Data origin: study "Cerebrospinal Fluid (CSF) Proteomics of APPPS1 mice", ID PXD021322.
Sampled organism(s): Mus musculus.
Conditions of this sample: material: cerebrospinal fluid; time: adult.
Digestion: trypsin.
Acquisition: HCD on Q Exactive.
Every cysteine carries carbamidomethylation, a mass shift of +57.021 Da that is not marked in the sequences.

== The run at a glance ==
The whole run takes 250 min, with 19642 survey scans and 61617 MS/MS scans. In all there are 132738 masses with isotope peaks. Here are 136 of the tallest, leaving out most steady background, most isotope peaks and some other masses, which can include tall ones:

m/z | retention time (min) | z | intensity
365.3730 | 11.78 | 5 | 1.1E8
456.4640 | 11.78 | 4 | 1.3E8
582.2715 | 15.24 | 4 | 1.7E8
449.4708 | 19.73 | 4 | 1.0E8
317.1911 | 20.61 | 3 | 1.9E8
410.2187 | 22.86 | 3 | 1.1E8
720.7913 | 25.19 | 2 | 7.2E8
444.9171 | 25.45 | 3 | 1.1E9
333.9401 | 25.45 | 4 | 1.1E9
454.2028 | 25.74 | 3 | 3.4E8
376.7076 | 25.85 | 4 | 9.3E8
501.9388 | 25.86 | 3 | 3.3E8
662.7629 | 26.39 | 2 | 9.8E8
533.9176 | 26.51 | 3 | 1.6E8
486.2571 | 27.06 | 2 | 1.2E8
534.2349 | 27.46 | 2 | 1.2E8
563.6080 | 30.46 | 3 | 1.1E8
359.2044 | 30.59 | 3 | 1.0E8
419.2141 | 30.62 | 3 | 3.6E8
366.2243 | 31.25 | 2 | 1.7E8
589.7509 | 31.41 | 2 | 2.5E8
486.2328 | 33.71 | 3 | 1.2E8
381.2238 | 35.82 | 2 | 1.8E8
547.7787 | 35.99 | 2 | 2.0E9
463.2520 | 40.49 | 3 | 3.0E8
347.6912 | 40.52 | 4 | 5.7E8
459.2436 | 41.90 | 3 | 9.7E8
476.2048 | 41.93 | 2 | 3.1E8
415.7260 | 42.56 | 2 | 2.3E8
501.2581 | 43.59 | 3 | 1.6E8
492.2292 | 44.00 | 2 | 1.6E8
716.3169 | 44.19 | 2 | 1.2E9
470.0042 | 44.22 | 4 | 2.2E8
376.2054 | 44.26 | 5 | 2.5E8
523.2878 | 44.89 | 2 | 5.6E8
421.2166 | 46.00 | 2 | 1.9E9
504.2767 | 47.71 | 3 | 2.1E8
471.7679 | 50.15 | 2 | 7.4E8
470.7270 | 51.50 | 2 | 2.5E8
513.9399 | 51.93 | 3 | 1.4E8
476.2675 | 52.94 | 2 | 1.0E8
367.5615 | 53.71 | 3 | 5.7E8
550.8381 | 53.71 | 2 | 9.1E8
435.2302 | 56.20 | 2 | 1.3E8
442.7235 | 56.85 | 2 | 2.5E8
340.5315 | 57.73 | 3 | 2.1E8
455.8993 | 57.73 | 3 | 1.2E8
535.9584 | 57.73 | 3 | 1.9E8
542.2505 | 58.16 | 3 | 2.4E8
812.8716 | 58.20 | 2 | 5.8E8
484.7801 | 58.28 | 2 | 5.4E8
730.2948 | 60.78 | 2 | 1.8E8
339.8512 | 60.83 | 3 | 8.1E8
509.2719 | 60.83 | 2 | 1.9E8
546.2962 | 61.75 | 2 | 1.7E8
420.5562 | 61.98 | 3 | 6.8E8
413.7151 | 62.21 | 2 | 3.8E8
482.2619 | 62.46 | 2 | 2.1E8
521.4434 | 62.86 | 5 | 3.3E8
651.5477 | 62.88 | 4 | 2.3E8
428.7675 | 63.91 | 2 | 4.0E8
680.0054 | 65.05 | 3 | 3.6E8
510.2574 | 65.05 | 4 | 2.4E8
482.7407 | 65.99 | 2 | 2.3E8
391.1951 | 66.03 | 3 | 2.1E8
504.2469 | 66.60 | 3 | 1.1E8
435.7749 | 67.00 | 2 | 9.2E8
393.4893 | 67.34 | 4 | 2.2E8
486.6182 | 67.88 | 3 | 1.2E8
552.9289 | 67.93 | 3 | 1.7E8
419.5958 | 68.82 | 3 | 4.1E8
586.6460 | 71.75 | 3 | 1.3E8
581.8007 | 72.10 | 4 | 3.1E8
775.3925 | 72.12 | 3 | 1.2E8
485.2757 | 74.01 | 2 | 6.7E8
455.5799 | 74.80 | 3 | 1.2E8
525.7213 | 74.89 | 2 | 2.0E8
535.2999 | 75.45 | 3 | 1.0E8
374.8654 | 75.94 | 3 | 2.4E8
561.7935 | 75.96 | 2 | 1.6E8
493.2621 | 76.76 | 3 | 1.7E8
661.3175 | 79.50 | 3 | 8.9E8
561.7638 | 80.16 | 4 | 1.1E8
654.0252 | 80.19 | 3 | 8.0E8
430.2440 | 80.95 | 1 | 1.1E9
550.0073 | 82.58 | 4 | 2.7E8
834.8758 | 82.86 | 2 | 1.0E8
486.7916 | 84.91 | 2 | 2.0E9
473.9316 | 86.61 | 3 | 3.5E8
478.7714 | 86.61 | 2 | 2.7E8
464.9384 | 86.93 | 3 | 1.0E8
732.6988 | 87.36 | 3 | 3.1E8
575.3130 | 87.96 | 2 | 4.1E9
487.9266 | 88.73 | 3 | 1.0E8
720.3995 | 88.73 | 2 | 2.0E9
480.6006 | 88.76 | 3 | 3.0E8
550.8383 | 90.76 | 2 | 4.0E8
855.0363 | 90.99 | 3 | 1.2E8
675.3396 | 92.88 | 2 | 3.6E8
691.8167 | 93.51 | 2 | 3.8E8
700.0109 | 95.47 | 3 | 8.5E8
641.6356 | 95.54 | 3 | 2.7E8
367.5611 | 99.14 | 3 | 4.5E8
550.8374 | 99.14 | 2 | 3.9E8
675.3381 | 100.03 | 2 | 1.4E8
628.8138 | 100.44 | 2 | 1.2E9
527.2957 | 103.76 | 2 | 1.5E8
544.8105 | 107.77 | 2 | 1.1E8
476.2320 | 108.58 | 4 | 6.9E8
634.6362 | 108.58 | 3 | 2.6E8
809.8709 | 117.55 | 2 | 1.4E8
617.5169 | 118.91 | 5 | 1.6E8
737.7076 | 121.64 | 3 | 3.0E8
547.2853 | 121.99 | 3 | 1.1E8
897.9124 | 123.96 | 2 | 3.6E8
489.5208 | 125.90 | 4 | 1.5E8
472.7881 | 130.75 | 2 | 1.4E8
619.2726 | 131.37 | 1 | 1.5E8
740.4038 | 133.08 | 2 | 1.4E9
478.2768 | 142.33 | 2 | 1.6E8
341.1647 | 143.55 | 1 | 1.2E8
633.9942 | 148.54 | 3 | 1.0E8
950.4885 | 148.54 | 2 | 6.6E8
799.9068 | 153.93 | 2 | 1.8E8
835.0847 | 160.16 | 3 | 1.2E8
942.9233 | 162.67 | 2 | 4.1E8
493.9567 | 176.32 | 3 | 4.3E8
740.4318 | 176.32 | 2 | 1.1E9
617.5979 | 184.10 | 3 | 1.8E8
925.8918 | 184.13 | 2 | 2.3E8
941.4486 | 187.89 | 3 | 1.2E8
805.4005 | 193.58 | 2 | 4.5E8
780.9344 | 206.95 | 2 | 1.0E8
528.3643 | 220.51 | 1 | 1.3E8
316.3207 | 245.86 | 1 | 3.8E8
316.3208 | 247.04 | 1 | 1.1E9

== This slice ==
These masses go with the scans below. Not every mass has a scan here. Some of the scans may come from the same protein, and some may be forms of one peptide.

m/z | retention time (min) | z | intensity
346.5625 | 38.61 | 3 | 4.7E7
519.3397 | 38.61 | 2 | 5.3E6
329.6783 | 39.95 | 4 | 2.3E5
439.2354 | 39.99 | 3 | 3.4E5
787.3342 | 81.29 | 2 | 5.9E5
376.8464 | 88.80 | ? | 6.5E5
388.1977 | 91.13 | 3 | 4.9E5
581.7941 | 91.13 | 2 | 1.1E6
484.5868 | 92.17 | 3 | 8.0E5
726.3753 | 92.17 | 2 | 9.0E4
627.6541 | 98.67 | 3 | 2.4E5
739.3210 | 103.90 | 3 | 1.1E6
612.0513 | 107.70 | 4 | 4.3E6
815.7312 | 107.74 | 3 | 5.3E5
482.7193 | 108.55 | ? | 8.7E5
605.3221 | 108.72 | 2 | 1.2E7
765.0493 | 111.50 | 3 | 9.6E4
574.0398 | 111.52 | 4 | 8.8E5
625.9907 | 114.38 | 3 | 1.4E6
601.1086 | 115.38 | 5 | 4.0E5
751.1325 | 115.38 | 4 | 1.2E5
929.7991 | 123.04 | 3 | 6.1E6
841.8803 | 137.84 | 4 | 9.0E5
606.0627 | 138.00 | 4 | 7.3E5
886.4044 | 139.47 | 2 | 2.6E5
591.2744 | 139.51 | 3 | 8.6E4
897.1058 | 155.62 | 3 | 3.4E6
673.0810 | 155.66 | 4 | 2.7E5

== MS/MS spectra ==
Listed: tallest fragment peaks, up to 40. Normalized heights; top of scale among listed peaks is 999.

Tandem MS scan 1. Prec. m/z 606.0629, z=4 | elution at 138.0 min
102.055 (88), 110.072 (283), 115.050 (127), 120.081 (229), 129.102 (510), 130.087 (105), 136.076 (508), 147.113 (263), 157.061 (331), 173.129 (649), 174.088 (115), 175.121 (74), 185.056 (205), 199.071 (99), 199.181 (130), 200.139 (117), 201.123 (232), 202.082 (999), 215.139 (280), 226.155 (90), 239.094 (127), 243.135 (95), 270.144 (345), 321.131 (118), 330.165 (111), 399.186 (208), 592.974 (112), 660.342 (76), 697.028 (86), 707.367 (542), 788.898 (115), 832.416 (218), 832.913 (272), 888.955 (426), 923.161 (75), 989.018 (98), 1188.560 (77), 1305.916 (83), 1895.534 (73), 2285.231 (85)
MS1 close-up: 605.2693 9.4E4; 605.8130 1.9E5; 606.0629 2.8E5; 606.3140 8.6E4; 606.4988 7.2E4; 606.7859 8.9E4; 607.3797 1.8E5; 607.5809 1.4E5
Ranking:
1. SNLESILSYPKDFACVHQALK at M+1, 90%
From: Plasma protease C1 inhibitor (Serping1, P97290)
Fragment assignments:
102.055 imm. E
110.072 imm. H
120.081 imm. F
129.102 y1-H2O
130.087 y1-NH3
136.076 imm. Y
147.113 y1
173.129 internal SI-CO
174.088 a2
185.056 b2-NH3
201.123 internal SI
202.082 b2
215.139 internal LE-CO
226.155 internal PK
243.135 internal LE
330.165 internal LES
592.974 y15 3+
707.367 y12 2+
788.898 y13 2+
832.416 y14 2+
832.913 y14 2+ isotope
888.955 y15 2+
989.018 y17 2+

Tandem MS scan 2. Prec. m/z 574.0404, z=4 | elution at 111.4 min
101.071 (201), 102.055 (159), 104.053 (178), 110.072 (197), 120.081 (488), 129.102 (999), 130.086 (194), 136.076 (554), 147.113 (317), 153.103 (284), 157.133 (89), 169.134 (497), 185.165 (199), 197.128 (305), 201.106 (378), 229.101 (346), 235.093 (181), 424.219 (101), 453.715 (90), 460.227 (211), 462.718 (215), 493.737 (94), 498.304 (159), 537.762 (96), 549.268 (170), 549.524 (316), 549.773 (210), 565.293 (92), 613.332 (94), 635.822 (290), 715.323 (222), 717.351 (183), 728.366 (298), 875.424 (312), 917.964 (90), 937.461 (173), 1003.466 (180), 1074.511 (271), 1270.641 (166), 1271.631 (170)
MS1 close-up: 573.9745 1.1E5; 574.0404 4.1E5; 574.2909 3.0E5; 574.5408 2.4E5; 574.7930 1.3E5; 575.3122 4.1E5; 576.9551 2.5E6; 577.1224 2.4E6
Ranking:
1. VPMMSSVKYPVAQFDDHTLK, 99%
From: Plasma protease C1 inhibitor (Serping1, P97290)
Fragment assignments:
101.071 imm. Q
104.053 imm. M
110.072 imm. H
120.081 imm. F
129.102 y1-H2O
130.086 y1-NH3
136.076 imm. Y
147.113 y1
169.134 a2
197.128 b2
201.106 internal PM-CO
229.101 internal PM
424.219 y11 3+
493.737 y8-NH3 2+
498.304 y4
537.762 y9 2+
549.268 y19 4+
549.524 y19 4+ isotope
549.773 y19 4+ 2nd isotope
613.332 y5
635.822 y11 2+
717.351 y12 2+
728.366 y6
875.424 y7
917.964 y16 2+
1003.466 y8
1074.511 y9
1270.641 y11

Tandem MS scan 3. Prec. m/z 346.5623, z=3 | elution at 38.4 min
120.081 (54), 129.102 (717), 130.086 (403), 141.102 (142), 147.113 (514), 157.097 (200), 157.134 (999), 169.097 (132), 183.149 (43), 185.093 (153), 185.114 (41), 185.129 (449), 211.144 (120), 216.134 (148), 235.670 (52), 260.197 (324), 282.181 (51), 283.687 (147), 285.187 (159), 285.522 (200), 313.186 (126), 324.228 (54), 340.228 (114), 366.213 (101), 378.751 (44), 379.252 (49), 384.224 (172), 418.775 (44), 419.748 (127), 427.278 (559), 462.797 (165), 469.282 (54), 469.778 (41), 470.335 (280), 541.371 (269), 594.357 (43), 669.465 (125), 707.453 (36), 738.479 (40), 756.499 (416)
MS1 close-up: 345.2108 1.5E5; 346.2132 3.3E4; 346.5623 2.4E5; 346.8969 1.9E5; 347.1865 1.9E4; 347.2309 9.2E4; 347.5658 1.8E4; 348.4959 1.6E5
Ranking:
1. IAPSKAPILK, 99%
From: Kininogen-1 (Kng1, O08677)
Fragment assignments:
129.102 y1-H2O
130.086 y1-NH3
141.102 internal AP-CO
147.113 y1
157.097 internal PS-CO
157.134 a2
169.097 internal AP
183.149 internal PI-CO
185.093 internal PS
185.129 b2
211.144 internal PI
216.134 internal SK
235.670 y4 2+
260.197 y2
282.181 b3
285.187 y8 3+
313.186 internal PSK
324.228 internal PIL
378.751 y7 2+
384.224 internal APSK
427.278 y8 2+
462.797 y9 2+
470.335 y4
541.371 y5
594.357 internal PSKAPI
669.465 y6
756.499 y7

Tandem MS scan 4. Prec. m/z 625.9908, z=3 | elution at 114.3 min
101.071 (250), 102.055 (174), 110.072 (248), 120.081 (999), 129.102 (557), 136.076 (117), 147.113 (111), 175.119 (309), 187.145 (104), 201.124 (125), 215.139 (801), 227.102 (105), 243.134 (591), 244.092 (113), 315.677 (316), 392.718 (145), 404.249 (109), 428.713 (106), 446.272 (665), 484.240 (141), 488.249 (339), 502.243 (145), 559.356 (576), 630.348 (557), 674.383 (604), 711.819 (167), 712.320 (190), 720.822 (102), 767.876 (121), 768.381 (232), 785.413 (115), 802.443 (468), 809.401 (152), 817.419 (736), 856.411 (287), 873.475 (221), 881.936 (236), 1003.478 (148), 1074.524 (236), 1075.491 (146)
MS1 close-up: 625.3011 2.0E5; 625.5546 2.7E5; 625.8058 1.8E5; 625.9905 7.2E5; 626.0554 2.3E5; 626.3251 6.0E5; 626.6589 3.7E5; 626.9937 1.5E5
Ranking:
1. LEVERDNFAQDLGTLR, 99%
From: Glial fibrillary acidic protein (Gfap, P03995)
Fragment assignments:
101.071 imm. Q
102.055 imm. E
120.081 imm. F
175.119 y1
215.139 a2
243.134 b2
244.092 internal QD
392.718 y7-H2O 2+
428.713 b7 2+
446.272 y4
502.243 b8 2+
559.356 y5
674.383 y6
767.876 y13 2+
785.413 y7-NH3
802.443 y7
817.419 y14 2+
856.411 b7
873.475 y8
881.936 y15 2+
1003.478 b8
1074.524 b9

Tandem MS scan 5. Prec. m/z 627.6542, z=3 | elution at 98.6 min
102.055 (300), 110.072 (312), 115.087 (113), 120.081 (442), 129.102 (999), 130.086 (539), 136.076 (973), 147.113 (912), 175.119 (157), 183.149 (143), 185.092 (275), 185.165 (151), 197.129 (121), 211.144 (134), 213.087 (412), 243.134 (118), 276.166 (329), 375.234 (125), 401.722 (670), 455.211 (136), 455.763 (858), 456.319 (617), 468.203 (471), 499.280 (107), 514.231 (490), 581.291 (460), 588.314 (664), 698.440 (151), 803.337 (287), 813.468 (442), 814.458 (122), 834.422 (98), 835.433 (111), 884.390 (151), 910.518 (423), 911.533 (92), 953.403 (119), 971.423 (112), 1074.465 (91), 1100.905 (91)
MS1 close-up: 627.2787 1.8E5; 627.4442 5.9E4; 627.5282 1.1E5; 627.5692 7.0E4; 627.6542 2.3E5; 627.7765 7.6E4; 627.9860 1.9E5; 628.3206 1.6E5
Ranking:
1. CVHAISTDSPDLEPVLK, 99%
From: Kininogen-1 (Kng1, O08677)
Fragment assignments:
102.055 imm. E
110.072 imm. H
129.102 y1-H2O
130.086 y1-NH3
147.113 y1
185.092 internal SP
197.129 internal PV
213.087 internal PD
243.134 internal LE
455.211 internal PDLE
455.763 y8 2+
456.319 y4
468.203 b4
499.280 y9 2+
581.291 b5
698.440 y6
813.468 y7
884.390 b8
910.518 y8
953.403 b9-H2O
971.423 b9

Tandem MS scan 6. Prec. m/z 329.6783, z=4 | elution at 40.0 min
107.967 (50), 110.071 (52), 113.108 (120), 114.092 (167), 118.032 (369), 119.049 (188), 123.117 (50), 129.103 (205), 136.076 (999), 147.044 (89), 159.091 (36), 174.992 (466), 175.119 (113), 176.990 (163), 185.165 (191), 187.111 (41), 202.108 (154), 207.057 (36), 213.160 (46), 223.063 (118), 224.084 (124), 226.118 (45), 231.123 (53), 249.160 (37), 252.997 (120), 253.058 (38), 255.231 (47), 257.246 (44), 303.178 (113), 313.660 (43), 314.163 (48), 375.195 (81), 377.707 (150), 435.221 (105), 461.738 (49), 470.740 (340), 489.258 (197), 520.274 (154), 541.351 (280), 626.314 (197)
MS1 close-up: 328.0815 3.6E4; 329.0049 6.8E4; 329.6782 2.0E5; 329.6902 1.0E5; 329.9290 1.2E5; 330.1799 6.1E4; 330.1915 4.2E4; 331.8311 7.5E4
Ranking:
1. YLVADKHWQR, 99%
From: Lysosomal Pro-X carboxypeptidase (Prcp, Q7TMR0)
Fragment assignments:
110.071 imm. H
136.076 imm. Y
159.091 imm. W
175.119 y1
185.165 internal LV-CO
213.160 internal LV
249.160 a2
303.178 y2
313.660 y4 2+
314.163 y7 3+
377.707 y5 2+
435.221 y6 2+
461.738 y7-H2O 2+
470.740 y7 2+
489.258 y3
520.274 y8 2+
626.314 y4

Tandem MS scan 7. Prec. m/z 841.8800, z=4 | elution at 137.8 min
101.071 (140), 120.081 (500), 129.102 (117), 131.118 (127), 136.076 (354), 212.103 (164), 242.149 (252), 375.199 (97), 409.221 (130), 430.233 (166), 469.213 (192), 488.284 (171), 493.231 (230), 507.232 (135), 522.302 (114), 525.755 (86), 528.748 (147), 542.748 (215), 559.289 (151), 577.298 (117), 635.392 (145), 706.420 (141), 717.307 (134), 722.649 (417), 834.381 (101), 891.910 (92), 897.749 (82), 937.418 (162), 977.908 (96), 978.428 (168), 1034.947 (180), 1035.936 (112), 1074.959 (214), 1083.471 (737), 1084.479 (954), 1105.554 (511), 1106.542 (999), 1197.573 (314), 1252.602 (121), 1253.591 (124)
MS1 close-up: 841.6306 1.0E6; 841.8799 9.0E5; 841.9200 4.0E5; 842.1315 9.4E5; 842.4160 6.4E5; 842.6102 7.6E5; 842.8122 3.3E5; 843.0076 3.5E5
Ranking:
1. FPSLHGDCVALPNGDDGECRGNLFMDINNK at M+2, 90%
From: Kininogen-1 (Kng1, O08677)
Fragment assignments:
120.081 imm. F
129.102 y1-H2O
212.103 internal PN
375.199 y3
488.284 y4
507.232 b9 2+
542.748 b10 2+
722.649 y19 3+
834.381 y14 2+
891.910 y15 2+
1034.947 y18 2+
1074.959 y19-NH3 2+
1083.471 y19 2+
1084.479 b10
1197.573 b11

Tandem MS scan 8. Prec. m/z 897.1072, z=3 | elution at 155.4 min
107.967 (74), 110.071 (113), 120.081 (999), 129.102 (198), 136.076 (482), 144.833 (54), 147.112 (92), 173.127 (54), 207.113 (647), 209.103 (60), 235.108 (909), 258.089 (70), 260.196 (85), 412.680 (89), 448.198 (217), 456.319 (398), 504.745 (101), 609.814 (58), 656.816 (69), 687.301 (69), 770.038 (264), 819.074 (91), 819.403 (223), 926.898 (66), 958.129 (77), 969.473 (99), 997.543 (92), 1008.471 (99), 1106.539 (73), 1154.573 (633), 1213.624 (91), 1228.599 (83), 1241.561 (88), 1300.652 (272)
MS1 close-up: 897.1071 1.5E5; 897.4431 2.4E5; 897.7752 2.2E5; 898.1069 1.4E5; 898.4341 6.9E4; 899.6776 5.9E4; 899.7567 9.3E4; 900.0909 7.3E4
Ranking:
1. AYFPCIGCVHAISTDSPDLEPVLK, 90%
From: Kininogen-1 (Kng1, O08677)
Fragment assignments:
110.071 imm. H
120.081 imm. F
129.102 y1-H2O
136.076 imm. Y
147.112 y1
207.113 a2
209.103 internal HA
235.108 b2
258.089 internal PC
260.196 y2
456.319 y4
969.473 y18 2+
997.543 y9
1154.573 y21 2+
1213.624 y11
1300.652 y12

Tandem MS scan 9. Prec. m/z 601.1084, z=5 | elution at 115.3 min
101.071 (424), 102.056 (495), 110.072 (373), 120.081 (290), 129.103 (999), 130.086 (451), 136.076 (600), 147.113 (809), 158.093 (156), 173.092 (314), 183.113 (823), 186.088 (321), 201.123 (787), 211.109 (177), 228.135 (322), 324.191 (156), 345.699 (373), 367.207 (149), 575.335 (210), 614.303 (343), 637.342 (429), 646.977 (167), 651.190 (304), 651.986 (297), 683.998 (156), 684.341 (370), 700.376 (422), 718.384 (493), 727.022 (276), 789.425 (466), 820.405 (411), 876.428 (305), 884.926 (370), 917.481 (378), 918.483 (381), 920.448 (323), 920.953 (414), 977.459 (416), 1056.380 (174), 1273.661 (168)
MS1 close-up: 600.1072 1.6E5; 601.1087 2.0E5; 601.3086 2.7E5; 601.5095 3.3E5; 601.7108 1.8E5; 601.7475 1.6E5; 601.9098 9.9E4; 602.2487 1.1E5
Ranking:
1. EVLGHSIAQLNAENDHPFYYKIDTVK, 90%
From: Kininogen-1 (Kng1, O08677)
Fragment assignments:
101.071 imm. Q
102.056 a1
110.072 imm. H
120.081 imm. F
129.103 y1-H2O
130.086 y1-NH3
136.076 imm. Y
147.113 y1
158.093 internal NA-CO
186.088 internal NA
201.123 a2
211.109 b2-H2O
228.135 internal LN
324.191 b3-H2O
575.335 y5
637.342 y10 2+
651.986 y16 3+
718.384 b7-H2O
789.425 b8-H2O
820.405 y13 2+
876.428 y14-NH3 2+
884.926 y14 2+
917.481 b9-H2O
918.483 b9-NH3
920.448 y15 2+
920.953 y15 2+ isotope
977.459 y16 2+
1273.661 y10

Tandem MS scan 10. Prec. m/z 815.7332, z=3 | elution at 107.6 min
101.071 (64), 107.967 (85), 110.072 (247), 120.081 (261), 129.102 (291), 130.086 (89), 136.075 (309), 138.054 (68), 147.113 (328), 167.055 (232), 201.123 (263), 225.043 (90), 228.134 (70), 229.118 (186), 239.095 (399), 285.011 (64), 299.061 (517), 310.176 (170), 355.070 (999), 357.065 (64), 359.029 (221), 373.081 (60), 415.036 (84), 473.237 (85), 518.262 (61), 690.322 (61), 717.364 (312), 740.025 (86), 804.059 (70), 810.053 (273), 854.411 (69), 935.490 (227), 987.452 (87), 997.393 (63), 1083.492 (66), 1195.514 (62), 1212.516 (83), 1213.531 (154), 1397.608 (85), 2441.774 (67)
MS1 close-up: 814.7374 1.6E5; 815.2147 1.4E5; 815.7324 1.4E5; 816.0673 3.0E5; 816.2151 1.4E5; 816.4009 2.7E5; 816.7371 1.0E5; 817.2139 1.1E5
Ranking:
1. EVLGHSIAQLNAENDHPFYYK, 99%
From: Kininogen-1 (Kng1, O08677)
Fragment assignments:
101.071 imm. Q
110.072 imm. H
120.081 imm. F
129.102 y1-H2O
130.086 y1-NH3
136.075 imm. Y
147.113 y1
201.123 a2
228.134 internal LN
229.118 b2
310.176 y2
473.237 y3
717.364 y5
810.053 prec-NH3 3+
854.411 y6
935.490 b9
1083.492 y8
1195.514 y9-NH3
1212.516 y9
1397.608 y11

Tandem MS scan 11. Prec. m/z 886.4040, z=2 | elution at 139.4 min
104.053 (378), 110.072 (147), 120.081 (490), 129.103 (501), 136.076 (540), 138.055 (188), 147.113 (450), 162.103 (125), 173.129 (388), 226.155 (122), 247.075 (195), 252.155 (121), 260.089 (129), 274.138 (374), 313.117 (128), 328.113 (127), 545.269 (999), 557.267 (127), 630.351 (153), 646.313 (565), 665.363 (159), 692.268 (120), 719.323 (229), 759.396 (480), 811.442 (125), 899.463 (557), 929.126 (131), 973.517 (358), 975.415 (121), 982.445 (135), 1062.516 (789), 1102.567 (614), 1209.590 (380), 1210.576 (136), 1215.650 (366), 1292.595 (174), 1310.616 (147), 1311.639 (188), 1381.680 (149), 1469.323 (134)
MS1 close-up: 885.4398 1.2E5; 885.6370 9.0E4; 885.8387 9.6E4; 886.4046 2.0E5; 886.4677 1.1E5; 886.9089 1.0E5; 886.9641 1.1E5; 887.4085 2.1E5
Ranking:
1. MDGSATFYSFNYQIK, 99%
From: a variant or close relative of Kininogen-1 (Kng1, O08677)
Fragment assignments:
104.053 imm. M
120.081 imm. F
129.103 y1-H2O
136.076 imm. Y
147.113 y1
247.075 b2
260.089 internal DGS
665.363 y5
692.268 b7-H2O
899.463 y7
1062.516 y8
1209.590 y9
1381.680 y11
Probably co-isolated: SLNNQIETLLTPEGSR, charge 2, m/z 886.46; its peaks: y5 545.269, b5 557.267, y6 646.313, y7 759.396, y10 1102.567, y11 1215.650

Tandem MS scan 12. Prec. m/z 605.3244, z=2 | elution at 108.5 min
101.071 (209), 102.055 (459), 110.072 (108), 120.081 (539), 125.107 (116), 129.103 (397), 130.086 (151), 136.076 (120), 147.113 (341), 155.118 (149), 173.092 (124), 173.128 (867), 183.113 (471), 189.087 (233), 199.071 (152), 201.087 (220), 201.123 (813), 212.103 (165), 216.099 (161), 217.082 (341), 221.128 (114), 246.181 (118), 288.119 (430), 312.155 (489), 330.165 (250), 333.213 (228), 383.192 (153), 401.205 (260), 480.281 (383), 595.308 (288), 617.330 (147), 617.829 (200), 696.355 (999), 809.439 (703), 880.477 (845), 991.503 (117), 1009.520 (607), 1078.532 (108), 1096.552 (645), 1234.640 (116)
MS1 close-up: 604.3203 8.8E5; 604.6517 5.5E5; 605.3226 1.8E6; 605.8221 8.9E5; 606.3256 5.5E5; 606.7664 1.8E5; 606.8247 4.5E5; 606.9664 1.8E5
Ranking:
1. LSEALTDFSVK, 99%
From: Plasma protease C1 inhibitor (Serping1, P97290)
Fragment assignments:
102.055 imm. E
120.081 imm. F
129.103 y1-H2O
130.086 y1-NH3
147.113 y1
173.092 internal EA-CO
173.128 a2
183.113 b2-H2O
189.087 internal SE-CO
199.071 internal SE-H2O
201.087 internal EA
201.123 b2
217.082 internal SE
246.181 y2
288.119 internal SEA
312.155 b3-H2O
330.165 b3
333.213 y3
383.192 b4-H2O
401.205 b4
480.281 y4
595.308 y5
696.355 y6
809.439 y7
880.477 y8
991.503 y9-H2O
1009.520 y9
1078.532 y10-H2O
1096.552 y10

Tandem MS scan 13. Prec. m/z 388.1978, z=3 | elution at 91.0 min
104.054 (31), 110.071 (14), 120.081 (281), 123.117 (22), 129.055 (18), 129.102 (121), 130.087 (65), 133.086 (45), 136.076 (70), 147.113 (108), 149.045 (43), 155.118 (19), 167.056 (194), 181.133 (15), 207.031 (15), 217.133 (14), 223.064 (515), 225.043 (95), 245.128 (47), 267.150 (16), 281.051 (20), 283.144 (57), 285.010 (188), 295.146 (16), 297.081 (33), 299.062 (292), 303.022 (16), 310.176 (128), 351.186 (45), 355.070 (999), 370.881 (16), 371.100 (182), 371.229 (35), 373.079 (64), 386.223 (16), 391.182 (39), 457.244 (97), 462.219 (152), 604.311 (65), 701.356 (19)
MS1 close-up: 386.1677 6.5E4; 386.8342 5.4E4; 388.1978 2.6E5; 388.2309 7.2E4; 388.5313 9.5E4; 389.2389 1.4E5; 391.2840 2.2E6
Ranking:
1. KMMAPFFYK, 99%
From: Plasma protease C1 inhibitor (Serping1, P97290)
Fragment assignments:
104.054 imm. M
120.081 imm. F
129.102 y1-H2O
130.087 y1-NH3
136.076 imm. Y
147.113 y1
310.176 y2
351.186 y5 2+
391.182 b3
457.244 y3
462.219 b4
604.311 y4

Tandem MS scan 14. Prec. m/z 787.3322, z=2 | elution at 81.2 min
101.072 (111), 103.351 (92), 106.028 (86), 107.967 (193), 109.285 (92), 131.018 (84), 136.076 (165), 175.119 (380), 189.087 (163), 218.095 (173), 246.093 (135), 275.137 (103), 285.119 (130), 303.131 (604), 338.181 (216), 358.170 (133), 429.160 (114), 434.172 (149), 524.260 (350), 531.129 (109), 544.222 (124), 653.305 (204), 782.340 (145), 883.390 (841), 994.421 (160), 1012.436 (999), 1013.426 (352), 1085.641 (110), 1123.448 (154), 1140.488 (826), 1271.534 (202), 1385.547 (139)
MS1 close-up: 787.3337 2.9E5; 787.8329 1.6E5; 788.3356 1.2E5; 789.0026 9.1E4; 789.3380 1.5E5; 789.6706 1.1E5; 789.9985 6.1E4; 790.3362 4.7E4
Ranking:
1. TSNMQETEEWYR, 99%
From: Glial fibrillary acidic protein (Gfap, P03995)
Fragment assignments:
101.072 imm. Q
136.076 imm. Y
175.119 y1
189.087 b2
275.137 a3
285.119 b3-H2O
303.131 b3
338.181 y2
434.172 b4
524.260 y3
544.222 b5-H2O
653.305 y4
782.340 y5
883.390 y6
994.421 y7-H2O
1012.436 y7
1140.488 y8
1271.534 y9

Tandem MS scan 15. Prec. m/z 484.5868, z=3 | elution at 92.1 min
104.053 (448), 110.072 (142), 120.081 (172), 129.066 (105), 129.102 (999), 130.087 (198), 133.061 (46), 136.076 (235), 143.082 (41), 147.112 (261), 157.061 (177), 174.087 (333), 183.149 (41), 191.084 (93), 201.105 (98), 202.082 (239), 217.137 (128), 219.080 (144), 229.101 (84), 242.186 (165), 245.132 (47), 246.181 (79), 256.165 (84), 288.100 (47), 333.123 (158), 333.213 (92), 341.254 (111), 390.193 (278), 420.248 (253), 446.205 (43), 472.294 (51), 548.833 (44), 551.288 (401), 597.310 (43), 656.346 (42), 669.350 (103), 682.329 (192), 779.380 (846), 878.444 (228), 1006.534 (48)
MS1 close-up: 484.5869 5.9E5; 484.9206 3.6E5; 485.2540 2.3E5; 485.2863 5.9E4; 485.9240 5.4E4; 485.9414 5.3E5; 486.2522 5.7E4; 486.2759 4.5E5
Ranking:
1. NSMIKVPMMSSVK, 99%
From: Plasma protease C1 inhibitor (Serping1, P97290)
Fragment assignments:
104.053 imm. M
129.102 y1-H2O
130.087 y1-NH3
147.112 y1
174.087 a2
191.084 internal SM-CO
201.105 internal PM-CO
202.082 b2
217.137 internal MI-CO
219.080 internal SM
229.101 internal PM
242.186 internal IK
245.132 internal MI
246.181 y2
333.123 b3
333.213 y3
341.254 internal IKV
390.193 y7 2+
420.248 y4
446.205 b4
472.294 internal MIKV
551.288 y5
656.346 b6-NH3
669.350 y12 2+
682.329 y6
779.380 y7
878.444 y8
1006.534 y9

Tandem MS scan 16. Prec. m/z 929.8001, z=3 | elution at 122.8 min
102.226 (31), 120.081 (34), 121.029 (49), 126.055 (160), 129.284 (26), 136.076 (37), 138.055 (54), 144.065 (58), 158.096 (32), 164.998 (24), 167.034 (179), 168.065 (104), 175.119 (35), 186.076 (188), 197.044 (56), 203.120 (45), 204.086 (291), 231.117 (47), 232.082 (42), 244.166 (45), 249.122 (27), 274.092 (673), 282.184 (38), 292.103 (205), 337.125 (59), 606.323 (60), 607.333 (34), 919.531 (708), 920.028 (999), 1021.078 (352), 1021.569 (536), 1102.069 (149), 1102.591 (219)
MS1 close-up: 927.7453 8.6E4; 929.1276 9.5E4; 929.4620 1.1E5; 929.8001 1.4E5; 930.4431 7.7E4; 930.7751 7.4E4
Ranking: no confident match

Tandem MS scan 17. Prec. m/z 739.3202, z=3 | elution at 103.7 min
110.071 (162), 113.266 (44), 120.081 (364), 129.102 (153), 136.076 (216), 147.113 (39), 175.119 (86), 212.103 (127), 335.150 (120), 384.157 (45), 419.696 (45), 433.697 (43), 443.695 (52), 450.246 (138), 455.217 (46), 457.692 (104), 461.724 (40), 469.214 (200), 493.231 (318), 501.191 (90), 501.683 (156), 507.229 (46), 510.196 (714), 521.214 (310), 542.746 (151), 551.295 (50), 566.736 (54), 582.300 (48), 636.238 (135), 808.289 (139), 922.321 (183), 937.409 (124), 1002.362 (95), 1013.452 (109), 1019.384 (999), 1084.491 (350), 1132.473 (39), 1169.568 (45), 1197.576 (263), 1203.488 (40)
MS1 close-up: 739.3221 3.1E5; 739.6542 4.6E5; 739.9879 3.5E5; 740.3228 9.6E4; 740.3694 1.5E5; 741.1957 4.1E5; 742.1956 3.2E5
Ranking:
1. FPSLHGDCVALPNGDDGECR, 98%
From: Kininogen-1 (Kng1, O08677)
Fragment assignments:
110.071 imm. H
120.081 imm. F
175.119 y1
212.103 internal PN
335.150 y2
457.692 b8 2+
501.191 y9-H2O 2+
501.683 y9-NH3 2+
507.229 b9 2+
510.196 y9 2+
521.214 y4
542.746 b10 2+
566.736 y10 2+
582.300 b5
636.238 y5
808.289 y7
922.321 y8
1002.362 y9-NH3
1013.452 b9
1019.384 y9
1084.491 b10
1132.473 y10
1197.576 b11
1203.488 y11

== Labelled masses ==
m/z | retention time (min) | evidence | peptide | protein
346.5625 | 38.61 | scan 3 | IAPSKAPILK | Kng1
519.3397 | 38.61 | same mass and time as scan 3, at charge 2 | IAPSKAPILK | Kng1
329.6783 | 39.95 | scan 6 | YLVADKHWQR | Prcp
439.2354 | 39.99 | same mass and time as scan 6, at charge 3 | YLVADKHWQR | Prcp
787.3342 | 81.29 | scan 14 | TSNMQETEEWYR | Gfap
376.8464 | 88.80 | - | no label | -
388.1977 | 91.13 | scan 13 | KMMAPFFYK | Serping1
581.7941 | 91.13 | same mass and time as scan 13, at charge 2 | KMMAPFFYK | Serping1
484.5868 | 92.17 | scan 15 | NSMIKVPMMSSVK | Serping1
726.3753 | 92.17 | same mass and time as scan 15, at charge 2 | NSMIKVPMMSSVK | Serping1
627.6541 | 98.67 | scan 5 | CVHAISTDSPDLEPVLK | Kng1
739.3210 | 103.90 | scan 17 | FPSLHGDCVALPNGDDGECR | Kng1
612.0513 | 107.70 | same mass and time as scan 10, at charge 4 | EVLGHSIAQLNAENDHPFYYK | Kng1
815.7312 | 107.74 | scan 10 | EVLGHSIAQLNAENDHPFYYK | Kng1
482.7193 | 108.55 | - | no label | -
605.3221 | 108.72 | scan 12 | LSEALTDFSVK | Serping1
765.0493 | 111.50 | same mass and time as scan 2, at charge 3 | VPMMSSVKYPVAQFDDHTLK | Serping1
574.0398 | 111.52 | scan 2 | VPMMSSVKYPVAQFDDHTLK | Serping1
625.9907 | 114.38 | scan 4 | LEVERDNFAQDLGTLR | Gfap
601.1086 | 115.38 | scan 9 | EVLGHSIAQLNAENDHPFYYKIDTVK | Kng1
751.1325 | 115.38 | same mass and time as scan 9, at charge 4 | EVLGHSIAQLNAENDHPFYYKIDTVK | Kng1
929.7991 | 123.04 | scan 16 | no label | -
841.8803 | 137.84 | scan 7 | FPSLHGDCVALPNGDDGECRGNLFMDINNK at M+2 | Kng1
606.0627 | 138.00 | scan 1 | SNLESILSYPKDFACVHQALK at M+1 | Serping1
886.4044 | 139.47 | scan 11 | MDGSATFYSFNYQIK | a variant or close relative of Kng1
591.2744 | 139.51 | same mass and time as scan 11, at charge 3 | MDGSATFYSFNYQIK | a variant or close relative of Kng1
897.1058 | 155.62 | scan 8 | AYFPCIGCVHAISTDSPDLEPVLK | Kng1
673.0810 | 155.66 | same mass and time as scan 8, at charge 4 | AYFPCIGCVHAISTDSPDLEPVLK | Kng1

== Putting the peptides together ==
- Scans 1, 2, 12, 13 and 15: 5 peptides of Plasma protease C1 inhibitor (Serping1, P97290). These scans cover residues 147-157, 196-216 and 312-345 of its 504 residues.
- Scans 3, 5, 7, 8, 9, 10, 11 and 17: 8 peptides of Kininogen-1 (Kng1, O08677) or of its close relatives.
- Scans 4 and 14: 2 peptides of Glial fibrillary acidic protein (Gfap, P03995). These scans cover residues 134-149 and 244-255 of its 430 residues.